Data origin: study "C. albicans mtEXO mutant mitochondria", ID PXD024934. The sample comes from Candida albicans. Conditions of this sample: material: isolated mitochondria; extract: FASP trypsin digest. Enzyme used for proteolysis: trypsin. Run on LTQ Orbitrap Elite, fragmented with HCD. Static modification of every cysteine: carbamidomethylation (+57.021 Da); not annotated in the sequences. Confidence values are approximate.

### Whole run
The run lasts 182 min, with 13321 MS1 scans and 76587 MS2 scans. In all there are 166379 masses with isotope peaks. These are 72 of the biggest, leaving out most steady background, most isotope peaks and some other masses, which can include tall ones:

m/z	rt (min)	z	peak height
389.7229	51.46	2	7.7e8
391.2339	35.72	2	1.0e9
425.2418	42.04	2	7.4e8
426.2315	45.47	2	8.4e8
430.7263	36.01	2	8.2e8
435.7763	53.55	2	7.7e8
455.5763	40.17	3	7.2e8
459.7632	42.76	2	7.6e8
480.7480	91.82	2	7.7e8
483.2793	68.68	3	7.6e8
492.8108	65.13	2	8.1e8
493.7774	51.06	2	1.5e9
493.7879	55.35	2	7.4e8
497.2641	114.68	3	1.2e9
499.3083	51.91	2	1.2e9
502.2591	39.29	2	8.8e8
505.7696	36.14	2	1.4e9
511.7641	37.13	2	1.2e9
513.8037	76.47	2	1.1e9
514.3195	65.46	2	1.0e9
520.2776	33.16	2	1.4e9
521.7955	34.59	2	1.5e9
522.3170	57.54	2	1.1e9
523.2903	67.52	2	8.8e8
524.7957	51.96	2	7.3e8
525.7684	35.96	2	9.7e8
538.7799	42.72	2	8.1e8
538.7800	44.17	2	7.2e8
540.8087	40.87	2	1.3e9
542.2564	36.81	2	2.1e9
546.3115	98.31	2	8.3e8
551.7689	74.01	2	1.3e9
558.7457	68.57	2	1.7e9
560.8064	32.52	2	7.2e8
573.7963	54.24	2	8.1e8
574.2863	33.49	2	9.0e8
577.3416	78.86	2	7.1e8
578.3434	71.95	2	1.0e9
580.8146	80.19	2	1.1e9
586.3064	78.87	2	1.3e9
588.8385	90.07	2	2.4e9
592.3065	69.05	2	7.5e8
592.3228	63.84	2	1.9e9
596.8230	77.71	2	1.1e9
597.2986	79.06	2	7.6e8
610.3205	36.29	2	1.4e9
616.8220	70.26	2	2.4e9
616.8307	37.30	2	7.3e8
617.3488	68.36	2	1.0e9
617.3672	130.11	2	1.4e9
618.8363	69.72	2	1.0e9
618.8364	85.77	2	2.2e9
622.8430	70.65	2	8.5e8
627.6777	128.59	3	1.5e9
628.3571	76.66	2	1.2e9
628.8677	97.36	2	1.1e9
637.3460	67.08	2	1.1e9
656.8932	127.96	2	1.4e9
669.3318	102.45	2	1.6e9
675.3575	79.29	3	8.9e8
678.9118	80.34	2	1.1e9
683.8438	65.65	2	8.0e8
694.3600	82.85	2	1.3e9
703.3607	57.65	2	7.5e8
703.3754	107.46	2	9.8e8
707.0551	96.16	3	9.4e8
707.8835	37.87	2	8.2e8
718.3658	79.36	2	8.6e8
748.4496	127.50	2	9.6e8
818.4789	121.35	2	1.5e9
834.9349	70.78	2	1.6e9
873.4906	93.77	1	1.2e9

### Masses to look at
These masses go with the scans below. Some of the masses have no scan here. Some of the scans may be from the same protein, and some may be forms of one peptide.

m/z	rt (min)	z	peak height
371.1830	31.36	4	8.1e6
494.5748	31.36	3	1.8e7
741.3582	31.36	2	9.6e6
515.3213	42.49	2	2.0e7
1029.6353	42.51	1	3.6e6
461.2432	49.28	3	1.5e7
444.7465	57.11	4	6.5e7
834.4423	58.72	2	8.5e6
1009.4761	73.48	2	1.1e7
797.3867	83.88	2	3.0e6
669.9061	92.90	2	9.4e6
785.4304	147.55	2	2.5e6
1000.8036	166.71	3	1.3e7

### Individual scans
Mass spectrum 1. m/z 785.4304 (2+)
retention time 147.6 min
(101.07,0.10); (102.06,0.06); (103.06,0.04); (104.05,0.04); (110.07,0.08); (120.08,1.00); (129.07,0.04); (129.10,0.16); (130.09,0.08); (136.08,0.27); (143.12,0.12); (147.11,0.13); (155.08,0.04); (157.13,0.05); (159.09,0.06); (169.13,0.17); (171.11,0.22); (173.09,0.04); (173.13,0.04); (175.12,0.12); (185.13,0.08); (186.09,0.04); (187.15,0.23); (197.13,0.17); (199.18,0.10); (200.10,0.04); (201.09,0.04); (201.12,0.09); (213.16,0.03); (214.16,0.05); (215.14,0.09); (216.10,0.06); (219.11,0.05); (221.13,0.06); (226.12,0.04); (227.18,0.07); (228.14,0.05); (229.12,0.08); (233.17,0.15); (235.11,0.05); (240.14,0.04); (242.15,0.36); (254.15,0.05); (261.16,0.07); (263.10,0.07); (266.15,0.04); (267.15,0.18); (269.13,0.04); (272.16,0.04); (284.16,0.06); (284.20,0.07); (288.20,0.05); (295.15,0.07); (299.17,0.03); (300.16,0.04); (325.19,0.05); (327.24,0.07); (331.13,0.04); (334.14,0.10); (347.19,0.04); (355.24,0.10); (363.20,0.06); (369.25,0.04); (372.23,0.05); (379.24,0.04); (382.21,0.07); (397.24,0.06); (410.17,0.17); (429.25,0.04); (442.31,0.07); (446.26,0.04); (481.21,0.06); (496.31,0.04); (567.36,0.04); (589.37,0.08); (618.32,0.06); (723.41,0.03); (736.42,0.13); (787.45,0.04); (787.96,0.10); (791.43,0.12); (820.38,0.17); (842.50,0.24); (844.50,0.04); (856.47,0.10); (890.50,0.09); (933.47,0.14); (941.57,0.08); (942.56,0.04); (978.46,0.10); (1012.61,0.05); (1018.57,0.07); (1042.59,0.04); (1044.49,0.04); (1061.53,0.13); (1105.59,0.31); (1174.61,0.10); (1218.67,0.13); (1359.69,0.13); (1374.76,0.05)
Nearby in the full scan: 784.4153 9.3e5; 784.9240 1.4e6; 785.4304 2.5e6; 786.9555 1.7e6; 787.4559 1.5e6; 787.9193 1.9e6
Annotated peaks:
  147.11 y1 +K
  347.19 y3 +AE
  446.26 y4 +V
  842.50 y8
  941.57 y9 +V
  1012.61 y10 +A
  295.15 b2 +FF
  410.17 b3 +D
  129.10 y1-18
  130.09 y1-17
  1105.59 b10-18
  267.15 a2
  266.15 internal PVS-18
  284.16 internal PVS
  284.20 internal IVA
  300.16 internal VAE
  334.14 internal DFA
  397.24 internal PVSI
  481.21 internal FDFA
  496.31 internal PVSIV
  102.06 immonium E
  120.08 immonium F
Proposed sequence: FFDFAVPVSIVAEK at M+1
How sure: secure, 99%
Protein: Guanine nucleotide-exchange factor SEC12 (SEC12, A0A1D8PPP9)

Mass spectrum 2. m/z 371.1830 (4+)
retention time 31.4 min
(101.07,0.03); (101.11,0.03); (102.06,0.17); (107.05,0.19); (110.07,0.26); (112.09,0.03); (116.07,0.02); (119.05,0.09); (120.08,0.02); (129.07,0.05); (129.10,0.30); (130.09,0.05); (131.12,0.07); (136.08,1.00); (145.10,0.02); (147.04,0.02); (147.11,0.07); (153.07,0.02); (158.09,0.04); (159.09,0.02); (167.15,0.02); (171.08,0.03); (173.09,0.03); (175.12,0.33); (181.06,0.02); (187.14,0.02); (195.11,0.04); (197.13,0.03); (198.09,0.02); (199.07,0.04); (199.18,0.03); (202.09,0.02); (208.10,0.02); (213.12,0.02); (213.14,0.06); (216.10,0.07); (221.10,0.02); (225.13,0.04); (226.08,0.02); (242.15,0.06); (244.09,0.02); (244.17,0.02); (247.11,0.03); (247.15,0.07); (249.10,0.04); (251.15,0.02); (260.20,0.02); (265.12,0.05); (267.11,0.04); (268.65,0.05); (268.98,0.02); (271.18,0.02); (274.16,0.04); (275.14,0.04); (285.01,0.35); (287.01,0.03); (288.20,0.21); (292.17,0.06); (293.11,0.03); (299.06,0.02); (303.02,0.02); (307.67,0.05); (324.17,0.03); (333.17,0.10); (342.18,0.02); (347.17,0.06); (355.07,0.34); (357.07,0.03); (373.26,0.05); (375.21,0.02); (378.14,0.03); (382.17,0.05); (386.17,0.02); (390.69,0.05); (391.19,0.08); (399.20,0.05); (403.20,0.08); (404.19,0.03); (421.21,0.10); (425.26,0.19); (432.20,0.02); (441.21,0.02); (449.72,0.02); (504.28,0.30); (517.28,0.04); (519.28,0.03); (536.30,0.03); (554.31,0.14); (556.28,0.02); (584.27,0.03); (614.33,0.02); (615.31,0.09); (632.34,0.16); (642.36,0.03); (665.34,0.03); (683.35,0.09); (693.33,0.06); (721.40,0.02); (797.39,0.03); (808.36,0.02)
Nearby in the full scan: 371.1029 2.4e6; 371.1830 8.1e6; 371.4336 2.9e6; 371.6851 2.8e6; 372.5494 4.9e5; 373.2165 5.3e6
Annotated peaks:
  175.12 y1 +R
  288.20 y2 +L
  425.26 y3 +H
  213.14 y3(2+)
  554.31 y4 +E
  683.35 y5 +E
  342.18 y5(2+)
  797.39 y6 +N
  399.20 y6(2+)
  449.72 y7(2+) +T
  292.17 b2 +KY
  421.21 b3 +E
  584.27 b4 +Y
  158.09 y1-17
  271.18 y2-17
  536.30 y4-18
  268.65 y4-18(2+)
  665.34 y5-18
  333.17 y5-18(2+)
  390.69 y6-17(2+)
  441.21 y7-17(2+)
  274.16 b2-18
  275.14 b2-17
  403.20 b3-18
  404.19 b3-17
  101.11 a1
  556.28 a4
  198.09 internal TN-18
  216.10 internal TN
  226.08 internal NE-18
  244.09 internal NE
  247.11 internal YT-18
  249.10 internal EH-18
  251.15 internal HL
  265.12 internal YT
  267.11 internal EH
  293.11 internal YE
  102.06 immonium E
  110.07 immonium H
  112.09 immonium R-17
  136.08 immonium Y
Proposed sequence: KYEYTNEEHLR
How sure: secure, 99%
Protein: Guanine nucleotide-exchange factor SEC12 (SEC12, A0A1D8PPP9)

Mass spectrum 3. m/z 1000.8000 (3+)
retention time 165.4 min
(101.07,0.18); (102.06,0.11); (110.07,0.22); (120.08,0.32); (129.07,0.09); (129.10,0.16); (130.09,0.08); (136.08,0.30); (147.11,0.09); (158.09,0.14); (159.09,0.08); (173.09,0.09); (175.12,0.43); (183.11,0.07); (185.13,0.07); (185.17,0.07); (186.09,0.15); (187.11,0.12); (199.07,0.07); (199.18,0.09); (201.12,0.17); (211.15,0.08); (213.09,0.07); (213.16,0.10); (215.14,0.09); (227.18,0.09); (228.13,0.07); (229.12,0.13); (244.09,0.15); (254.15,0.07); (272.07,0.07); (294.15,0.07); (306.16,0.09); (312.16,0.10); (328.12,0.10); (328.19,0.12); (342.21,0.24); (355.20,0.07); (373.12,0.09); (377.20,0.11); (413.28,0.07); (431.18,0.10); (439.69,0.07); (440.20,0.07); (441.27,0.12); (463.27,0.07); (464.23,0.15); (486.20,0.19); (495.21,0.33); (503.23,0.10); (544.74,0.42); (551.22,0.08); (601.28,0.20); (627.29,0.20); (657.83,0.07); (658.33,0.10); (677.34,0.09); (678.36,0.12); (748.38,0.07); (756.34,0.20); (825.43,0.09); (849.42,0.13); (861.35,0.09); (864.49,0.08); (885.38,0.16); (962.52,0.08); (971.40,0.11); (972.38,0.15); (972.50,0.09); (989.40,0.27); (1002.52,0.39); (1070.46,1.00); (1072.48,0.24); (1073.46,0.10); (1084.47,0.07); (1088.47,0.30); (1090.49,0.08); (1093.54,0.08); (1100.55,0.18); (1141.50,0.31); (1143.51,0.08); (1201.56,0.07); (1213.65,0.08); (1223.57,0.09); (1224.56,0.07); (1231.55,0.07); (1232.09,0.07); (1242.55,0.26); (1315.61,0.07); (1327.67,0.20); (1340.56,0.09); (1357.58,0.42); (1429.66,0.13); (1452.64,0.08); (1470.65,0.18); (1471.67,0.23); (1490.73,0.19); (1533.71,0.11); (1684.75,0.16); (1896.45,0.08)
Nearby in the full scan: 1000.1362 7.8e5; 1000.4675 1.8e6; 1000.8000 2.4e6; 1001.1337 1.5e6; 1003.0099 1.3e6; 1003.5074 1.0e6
Annotated peaks: none
Proposed sequence: unidentified
Seems to contain ions of: QCTIDDQQVLLDVLDTAGQEEYSAMR (3+), giving y1 175.12, y2 306.16, y3 377.20, y4 464.23, b4 503.23, y5 627.29, y6 756.34, b7 861.35, y7 885.38, b8 989.40, y9 1070.46, b9 1088.47, y10 1141.50, y11 1242.55, b12 1429.66, y13 1470.65, y15 1684.75

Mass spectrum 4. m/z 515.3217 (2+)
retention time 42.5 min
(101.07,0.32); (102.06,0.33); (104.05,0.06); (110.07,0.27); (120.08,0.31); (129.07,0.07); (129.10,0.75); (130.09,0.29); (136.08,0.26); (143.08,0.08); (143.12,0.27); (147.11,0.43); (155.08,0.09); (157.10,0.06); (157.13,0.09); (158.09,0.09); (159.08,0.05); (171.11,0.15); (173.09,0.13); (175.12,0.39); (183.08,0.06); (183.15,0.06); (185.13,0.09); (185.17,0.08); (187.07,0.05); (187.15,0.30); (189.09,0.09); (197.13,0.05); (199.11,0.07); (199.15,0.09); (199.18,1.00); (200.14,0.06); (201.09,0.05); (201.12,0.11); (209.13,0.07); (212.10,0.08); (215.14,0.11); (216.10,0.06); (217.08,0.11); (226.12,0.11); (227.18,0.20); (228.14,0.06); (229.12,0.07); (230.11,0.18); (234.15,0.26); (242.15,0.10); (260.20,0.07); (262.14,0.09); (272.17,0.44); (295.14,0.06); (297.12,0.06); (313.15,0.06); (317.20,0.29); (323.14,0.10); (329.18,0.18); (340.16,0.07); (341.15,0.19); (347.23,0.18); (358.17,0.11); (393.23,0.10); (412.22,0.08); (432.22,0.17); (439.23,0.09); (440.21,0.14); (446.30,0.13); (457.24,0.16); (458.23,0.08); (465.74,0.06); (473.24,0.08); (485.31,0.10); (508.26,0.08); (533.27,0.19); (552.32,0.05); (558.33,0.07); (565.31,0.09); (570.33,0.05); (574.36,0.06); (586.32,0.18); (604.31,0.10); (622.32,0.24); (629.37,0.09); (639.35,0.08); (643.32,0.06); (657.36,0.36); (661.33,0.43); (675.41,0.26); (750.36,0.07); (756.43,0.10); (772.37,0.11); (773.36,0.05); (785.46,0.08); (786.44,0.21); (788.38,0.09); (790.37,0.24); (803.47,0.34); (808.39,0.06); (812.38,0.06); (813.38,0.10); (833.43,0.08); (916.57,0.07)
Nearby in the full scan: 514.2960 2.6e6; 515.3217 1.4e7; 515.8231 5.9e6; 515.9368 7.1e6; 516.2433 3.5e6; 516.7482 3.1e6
Annotated peaks:
  147.11 y1 +K
  234.15 y2 +S
  347.23 y3 +I
  446.30 y4 +V
  574.36 y5 +Q
  675.41 y6 +T
  803.47 y7 +Q
  227.18 b2 +II
  129.10 y1-18
  130.09 y1-17
  215.14 y4-17(2+)
  785.46 y7-18
  786.44 y7-17
  393.23 y7-18(2+)
  199.18 a2
  329.18 internal TQV
  340.16 internal QTQ-18
  358.17 internal QTQ
  457.24 internal QTQV
  101.07 immonium Q
Proposed sequence: IIQTQVISK
How sure: secure, 99%
Protein: Guanine nucleotide-exchange factor SEC12 (SEC12, A0A1D8PPP9)

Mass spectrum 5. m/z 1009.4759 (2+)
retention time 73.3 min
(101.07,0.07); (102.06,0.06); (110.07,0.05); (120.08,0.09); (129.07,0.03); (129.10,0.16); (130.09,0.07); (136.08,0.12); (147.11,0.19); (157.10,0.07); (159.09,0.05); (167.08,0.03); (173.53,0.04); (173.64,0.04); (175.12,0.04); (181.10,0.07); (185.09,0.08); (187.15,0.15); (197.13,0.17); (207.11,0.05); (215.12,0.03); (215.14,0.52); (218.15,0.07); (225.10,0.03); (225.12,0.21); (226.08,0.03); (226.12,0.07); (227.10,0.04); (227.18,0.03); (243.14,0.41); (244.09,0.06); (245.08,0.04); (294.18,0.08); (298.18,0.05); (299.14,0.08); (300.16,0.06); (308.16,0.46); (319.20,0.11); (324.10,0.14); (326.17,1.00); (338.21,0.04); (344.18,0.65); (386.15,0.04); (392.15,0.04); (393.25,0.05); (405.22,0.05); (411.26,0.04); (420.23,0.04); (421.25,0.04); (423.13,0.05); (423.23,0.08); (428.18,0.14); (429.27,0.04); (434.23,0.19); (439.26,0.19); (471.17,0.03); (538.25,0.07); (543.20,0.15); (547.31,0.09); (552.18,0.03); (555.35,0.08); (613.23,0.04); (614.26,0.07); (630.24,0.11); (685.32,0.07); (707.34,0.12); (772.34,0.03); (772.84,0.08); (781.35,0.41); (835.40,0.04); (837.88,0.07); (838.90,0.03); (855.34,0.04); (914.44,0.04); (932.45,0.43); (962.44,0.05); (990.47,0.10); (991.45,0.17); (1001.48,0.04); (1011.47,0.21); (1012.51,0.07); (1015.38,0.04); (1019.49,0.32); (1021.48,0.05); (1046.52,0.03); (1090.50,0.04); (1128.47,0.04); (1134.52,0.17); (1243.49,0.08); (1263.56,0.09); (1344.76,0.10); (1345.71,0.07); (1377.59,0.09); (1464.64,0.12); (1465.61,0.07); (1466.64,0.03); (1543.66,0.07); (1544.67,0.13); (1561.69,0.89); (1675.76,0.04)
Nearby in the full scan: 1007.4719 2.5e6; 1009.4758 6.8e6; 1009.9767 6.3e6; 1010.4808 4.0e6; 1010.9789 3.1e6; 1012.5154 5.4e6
Annotated peaks:
  147.11 y1 +K
  218.15 y2 +A
  319.20 y3 +T
  434.23 y4 +D
  547.31 y5 +I
  707.34 y6 +C
  835.40 y7 +Q
  932.45 y8 +P
  1019.49 y9 +S
  1134.52 y10 +D
  1263.56 y11 +E
  1377.59 y12 +N
  1464.64 y13 +S
  1561.69 y14 +P
  781.35 y14(2+)
  837.88 y15(2+) +L
  243.14 b2 +EI
  344.18 b3 +T
  129.10 y1-18
  130.09 y1-17
  914.44 y8-18
  1001.48 y9-18
  1544.67 y14-17
  772.34 y14-18(2+)
  772.84 y14-17(2+)
  225.12 b2-18
  326.17 b3-18
  439.26 b4-18
  102.06 a1
  215.14 a2
  157.10 internal PS-28
  167.08 internal PS-18
  185.09 internal PS
  226.08 internal NE-18
  226.12 internal PQ
  244.09 internal NE
  245.08 internal ED
  298.18 internal LPS
  299.14 internal PSN
  386.15 internal PQC
  428.18 internal PSNE
  614.26 internal PQCID
  630.24 internal PSNEDS
  101.07 immonium Q
Proposed sequence: EITLPSNEDSPQCIDTAK
How sure: secure, 99%
Protein: Guanine nucleotide-exchange factor SEC12 (SEC12, A0A1D8PPP9)

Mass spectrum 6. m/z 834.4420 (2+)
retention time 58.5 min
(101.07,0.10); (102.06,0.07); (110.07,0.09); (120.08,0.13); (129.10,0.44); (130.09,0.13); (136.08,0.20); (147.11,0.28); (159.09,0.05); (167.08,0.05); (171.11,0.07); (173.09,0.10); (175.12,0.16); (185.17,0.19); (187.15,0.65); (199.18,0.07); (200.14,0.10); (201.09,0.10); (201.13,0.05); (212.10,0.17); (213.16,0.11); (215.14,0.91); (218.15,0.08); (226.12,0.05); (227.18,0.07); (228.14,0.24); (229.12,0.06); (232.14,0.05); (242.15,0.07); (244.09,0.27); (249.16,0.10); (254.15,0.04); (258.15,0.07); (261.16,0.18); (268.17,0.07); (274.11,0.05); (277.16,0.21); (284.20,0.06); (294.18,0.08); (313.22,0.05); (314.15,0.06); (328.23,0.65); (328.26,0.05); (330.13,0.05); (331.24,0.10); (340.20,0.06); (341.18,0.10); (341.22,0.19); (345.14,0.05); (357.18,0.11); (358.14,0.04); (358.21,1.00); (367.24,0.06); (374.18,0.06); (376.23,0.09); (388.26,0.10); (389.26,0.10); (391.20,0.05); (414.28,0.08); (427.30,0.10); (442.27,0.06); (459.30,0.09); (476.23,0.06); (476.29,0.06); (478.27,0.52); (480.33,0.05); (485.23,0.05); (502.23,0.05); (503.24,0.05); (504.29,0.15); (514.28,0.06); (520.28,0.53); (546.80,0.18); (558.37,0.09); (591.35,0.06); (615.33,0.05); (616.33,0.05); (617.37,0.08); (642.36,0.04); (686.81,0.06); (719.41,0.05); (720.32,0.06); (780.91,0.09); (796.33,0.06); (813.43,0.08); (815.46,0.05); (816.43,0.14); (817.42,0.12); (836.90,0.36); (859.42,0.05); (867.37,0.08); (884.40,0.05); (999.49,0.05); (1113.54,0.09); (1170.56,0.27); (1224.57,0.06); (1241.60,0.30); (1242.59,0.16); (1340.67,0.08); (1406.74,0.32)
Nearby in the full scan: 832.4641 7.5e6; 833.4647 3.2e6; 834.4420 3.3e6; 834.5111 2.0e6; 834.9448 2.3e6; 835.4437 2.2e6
Annotated peaks:
  147.11 y1 +K
  261.16 y2 +N
  358.21 y3 +P
  642.36 y6 +NGI
  813.43 y8 +GN
  999.49 y10 +GE
  1113.54 y12 +GG
  1170.56 y13 +G
  1241.60 y14 +A
  1340.67 y15 +V
  215.14 b2 +TI
  328.23 b3 +L
  427.30 b4 +V
  129.10 y1-18
  130.09 y1-17
  340.20 y3-18
  341.18 y3-17
  1224.57 y14-17
  480.33 b5-18
  187.15 a2
  228.14 internal VAG
  244.09 internal GGE
  268.17 internal GIP
  284.20 internal LVA
  341.22 internal LVAG
  102.06 immonium E
Proposed sequence: TILVAGGGGEGNNGIPNK
How sure: secure, 99%
Protein: Guanine nucleotide-exchange factor SEC12 (SEC12, A0A1D8PPP9)

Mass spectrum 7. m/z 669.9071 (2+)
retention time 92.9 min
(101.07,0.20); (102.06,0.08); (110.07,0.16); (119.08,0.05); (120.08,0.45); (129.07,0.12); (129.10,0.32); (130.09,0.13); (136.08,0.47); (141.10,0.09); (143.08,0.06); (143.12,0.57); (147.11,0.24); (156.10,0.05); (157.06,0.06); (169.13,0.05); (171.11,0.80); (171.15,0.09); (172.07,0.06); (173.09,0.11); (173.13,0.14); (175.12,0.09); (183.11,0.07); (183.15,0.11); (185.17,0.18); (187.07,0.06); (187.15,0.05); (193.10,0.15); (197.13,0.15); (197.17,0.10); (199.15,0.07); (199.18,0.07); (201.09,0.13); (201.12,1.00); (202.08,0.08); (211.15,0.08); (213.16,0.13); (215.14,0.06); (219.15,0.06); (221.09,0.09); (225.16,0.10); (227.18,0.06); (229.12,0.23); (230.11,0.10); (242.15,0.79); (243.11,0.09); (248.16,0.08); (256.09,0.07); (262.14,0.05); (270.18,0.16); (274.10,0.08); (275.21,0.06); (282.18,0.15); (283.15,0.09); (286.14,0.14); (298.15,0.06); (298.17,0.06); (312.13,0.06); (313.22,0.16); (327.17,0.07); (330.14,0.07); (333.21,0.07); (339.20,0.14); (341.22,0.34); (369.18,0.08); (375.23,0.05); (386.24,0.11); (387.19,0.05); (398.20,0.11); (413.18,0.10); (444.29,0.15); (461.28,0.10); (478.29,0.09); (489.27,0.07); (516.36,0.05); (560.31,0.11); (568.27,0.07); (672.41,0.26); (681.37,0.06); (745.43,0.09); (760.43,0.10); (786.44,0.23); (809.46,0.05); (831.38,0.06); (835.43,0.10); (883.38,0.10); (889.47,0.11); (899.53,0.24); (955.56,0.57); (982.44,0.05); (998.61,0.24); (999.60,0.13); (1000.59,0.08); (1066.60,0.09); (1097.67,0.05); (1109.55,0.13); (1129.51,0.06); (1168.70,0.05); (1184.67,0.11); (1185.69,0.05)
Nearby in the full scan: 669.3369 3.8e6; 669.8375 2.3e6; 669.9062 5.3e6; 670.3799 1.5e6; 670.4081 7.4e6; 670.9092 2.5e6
Annotated peaks:
  147.11 y1 +K
  333.21 y3 +SV
  461.28 y4 +Q
  786.44 y7 +DPI
  899.53 y8 +I
  1097.67 y10 +VV
  1168.70 y11 +A
  171.11 b2 +AV
  242.15 b3 +A
  341.22 b4 +V
  129.10 y1-18
  130.09 y1-17
  143.12 a2
  313.22 a4
  270.18 internal VAV
  339.20 internal PIQ
  101.07 immonium Q
Proposed sequence: AVAVVIDPIQSVK
How sure: secure, 99%
Protein: Proteasome regulatory particle lid subunit (RPN11, A0A1D8PFZ8)
Probably mixed in: DIGYESIANLDK (2+), giving b2 229.12, y2 262.14, b3 286.14, y3 375.23, y4 489.27, y5 560.31, y7 760.43, y8 889.47, y10 1109.55

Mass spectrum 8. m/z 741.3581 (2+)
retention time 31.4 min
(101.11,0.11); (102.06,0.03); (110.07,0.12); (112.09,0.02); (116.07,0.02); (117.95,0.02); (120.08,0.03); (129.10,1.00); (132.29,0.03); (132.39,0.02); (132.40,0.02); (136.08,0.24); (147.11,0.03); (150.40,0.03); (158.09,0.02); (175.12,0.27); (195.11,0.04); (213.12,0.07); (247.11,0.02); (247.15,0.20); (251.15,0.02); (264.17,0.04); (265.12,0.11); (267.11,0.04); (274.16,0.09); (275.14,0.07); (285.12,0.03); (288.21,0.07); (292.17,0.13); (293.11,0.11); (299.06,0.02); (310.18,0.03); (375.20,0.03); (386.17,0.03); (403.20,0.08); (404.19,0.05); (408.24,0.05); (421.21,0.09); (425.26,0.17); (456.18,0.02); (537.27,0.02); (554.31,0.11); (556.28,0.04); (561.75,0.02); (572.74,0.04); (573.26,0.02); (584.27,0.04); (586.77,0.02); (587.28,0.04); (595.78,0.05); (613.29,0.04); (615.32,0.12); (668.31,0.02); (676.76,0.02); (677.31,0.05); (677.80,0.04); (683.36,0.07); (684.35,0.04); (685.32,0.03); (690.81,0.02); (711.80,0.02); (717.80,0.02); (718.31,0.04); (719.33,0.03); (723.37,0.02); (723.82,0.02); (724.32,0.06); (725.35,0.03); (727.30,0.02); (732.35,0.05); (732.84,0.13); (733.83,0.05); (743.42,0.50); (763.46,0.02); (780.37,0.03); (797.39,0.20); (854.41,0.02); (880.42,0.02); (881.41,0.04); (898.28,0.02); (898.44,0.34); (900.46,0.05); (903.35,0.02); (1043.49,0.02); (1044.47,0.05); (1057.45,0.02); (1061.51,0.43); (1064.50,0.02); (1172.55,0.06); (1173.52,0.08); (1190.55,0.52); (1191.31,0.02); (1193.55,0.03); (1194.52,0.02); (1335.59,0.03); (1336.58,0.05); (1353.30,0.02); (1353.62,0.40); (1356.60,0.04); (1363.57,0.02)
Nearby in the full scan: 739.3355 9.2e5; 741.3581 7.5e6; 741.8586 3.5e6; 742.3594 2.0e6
The same neutral mass as scan 2, in a different charge state and at about the same time. Shared peaks include that scan's b3, b4, y1, y2, y3, y4, y5 and y6.
Annotated peaks:
  175.12 y1 +R
  288.21 y2 +L
  425.26 y3 +H
  554.31 y4 +E
  683.36 y5 +E
  797.39 y6 +N
  898.44 y7 +T
  1061.51 y8 +Y
  1190.55 y9 +E
  595.78 y9(2+)
  1353.62 y10 +Y
  677.31 y10(2+)
  292.17 b2 +KY
  421.21 b3 +E
  584.27 b4 +Y
  685.32 b5 +T
  1057.45 b8 +NEE
  1194.52 b9 +H
  158.09 y1-17
  408.24 y3-17
  780.37 y6-17
  880.42 y7-18
  881.41 y7-17
  1172.55 y9-18
  1173.52 y9-17
  586.77 y9-18(2+)
  1335.59 y10-18
  1336.58 y10-17
  668.31 y10-18(2+)
  274.16 b2-18
  275.14 b2-17
  403.20 b3-18
  404.19 b3-17
  101.11 a1
  264.17 a2
  556.28 a4
  732.35 precursor-18(2+)
  732.84 precursor-17(2+)
  247.11 internal YT-18
  251.15 internal HL
  265.12 internal YT
  267.11 internal EH
  293.11 internal YE
  456.18 internal YEY
  102.06 immonium E
  110.07 immonium H
  112.09 immonium R-17
  136.08 immonium Y
Proposed sequence: KYEYTNEEHLR
How sure: secure, 99%
Protein: Guanine nucleotide-exchange factor SEC12 (SEC12, A0A1D8PPP9)

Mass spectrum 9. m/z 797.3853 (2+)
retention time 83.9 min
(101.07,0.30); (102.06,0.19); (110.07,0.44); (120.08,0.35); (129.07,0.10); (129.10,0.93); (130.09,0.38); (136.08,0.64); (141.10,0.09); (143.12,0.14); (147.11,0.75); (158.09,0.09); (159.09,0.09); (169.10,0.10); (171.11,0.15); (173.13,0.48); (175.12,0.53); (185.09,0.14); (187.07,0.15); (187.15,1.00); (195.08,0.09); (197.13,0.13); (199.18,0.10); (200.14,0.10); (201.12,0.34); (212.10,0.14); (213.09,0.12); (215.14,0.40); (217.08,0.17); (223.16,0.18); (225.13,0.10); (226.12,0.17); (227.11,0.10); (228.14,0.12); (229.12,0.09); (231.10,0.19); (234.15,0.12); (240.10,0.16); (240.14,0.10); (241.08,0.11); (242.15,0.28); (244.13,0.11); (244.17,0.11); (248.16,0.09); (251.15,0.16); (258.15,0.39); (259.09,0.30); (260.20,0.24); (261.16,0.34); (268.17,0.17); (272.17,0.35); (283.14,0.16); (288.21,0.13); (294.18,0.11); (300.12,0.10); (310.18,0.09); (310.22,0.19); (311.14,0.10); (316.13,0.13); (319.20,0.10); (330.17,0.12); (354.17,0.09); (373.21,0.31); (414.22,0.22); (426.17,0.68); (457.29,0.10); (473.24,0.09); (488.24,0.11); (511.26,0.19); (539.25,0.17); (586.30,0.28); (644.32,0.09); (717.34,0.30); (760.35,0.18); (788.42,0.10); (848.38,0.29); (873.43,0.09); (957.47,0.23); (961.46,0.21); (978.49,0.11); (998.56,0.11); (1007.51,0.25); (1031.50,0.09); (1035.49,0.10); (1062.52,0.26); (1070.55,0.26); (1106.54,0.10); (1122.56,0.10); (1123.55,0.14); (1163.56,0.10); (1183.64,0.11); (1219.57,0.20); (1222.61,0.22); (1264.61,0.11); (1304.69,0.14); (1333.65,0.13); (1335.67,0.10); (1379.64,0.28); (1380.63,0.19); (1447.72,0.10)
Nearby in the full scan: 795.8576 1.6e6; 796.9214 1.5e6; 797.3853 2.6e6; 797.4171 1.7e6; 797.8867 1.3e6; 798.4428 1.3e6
Annotated peaks:
  175.12 y1 +R
  272.17 y2 +P
  586.30 y5 +GQE
  717.34 y6 +M
  848.38 y7 +M
  961.46 y8 +L
  1062.52 y9 +T
  1163.56 y10 +T
  1264.61 y11 +T
  1379.64 y12 +D
  215.14 b2 +TI
  330.17 b3 +D
  158.09 y1-17
  197.13 b2-18
  187.15 a2
  101.07 immonium Q
  102.06 immonium E
Proposed sequence: TIDTTTLMMGQEPR
How sure: secure, 99%
Protein: Proteasome regulatory particle lid subunit (RPN11, A0A1D8PFZ8)

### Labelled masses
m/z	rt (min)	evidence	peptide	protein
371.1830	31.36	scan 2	KYEYTNEEHLR	SEC12
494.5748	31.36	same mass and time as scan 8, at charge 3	KYEYTNEEHLR	SEC12
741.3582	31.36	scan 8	KYEYTNEEHLR	SEC12
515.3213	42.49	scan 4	IIQTQVISK	SEC12
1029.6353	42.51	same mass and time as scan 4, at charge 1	IIQTQVISK	SEC12
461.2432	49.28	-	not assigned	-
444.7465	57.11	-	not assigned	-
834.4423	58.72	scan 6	TILVAGGGGEGNNGIPNK	SEC12
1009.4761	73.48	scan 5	EITLPSNEDSPQCIDTAK	SEC12
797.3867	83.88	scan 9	TIDTTTLMMGQEPR	RPN11
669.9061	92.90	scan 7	AVAVVIDPIQSVK	RPN11
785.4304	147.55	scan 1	FFDFAVPVSIVAEK at M+1	SEC12
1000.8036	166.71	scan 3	not assigned	-

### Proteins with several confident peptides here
- Scans 1, 2, 4, 5, 6 and 8: 5 peptides of Guanine nucleotide-exchange factor SEC12 (SEC12, A0A1D8PPP9). These scans cover residues 25-42, 64-81, 112-122, 272-280 and 400-413 of its 841 residues.
- Scans 7 and 9: 2 peptides of Proteasome regulatory particle lid subunit (RPN11, A0A1D8PFZ8). These scans cover residues 142-154 and 164-177 of its 312 residues.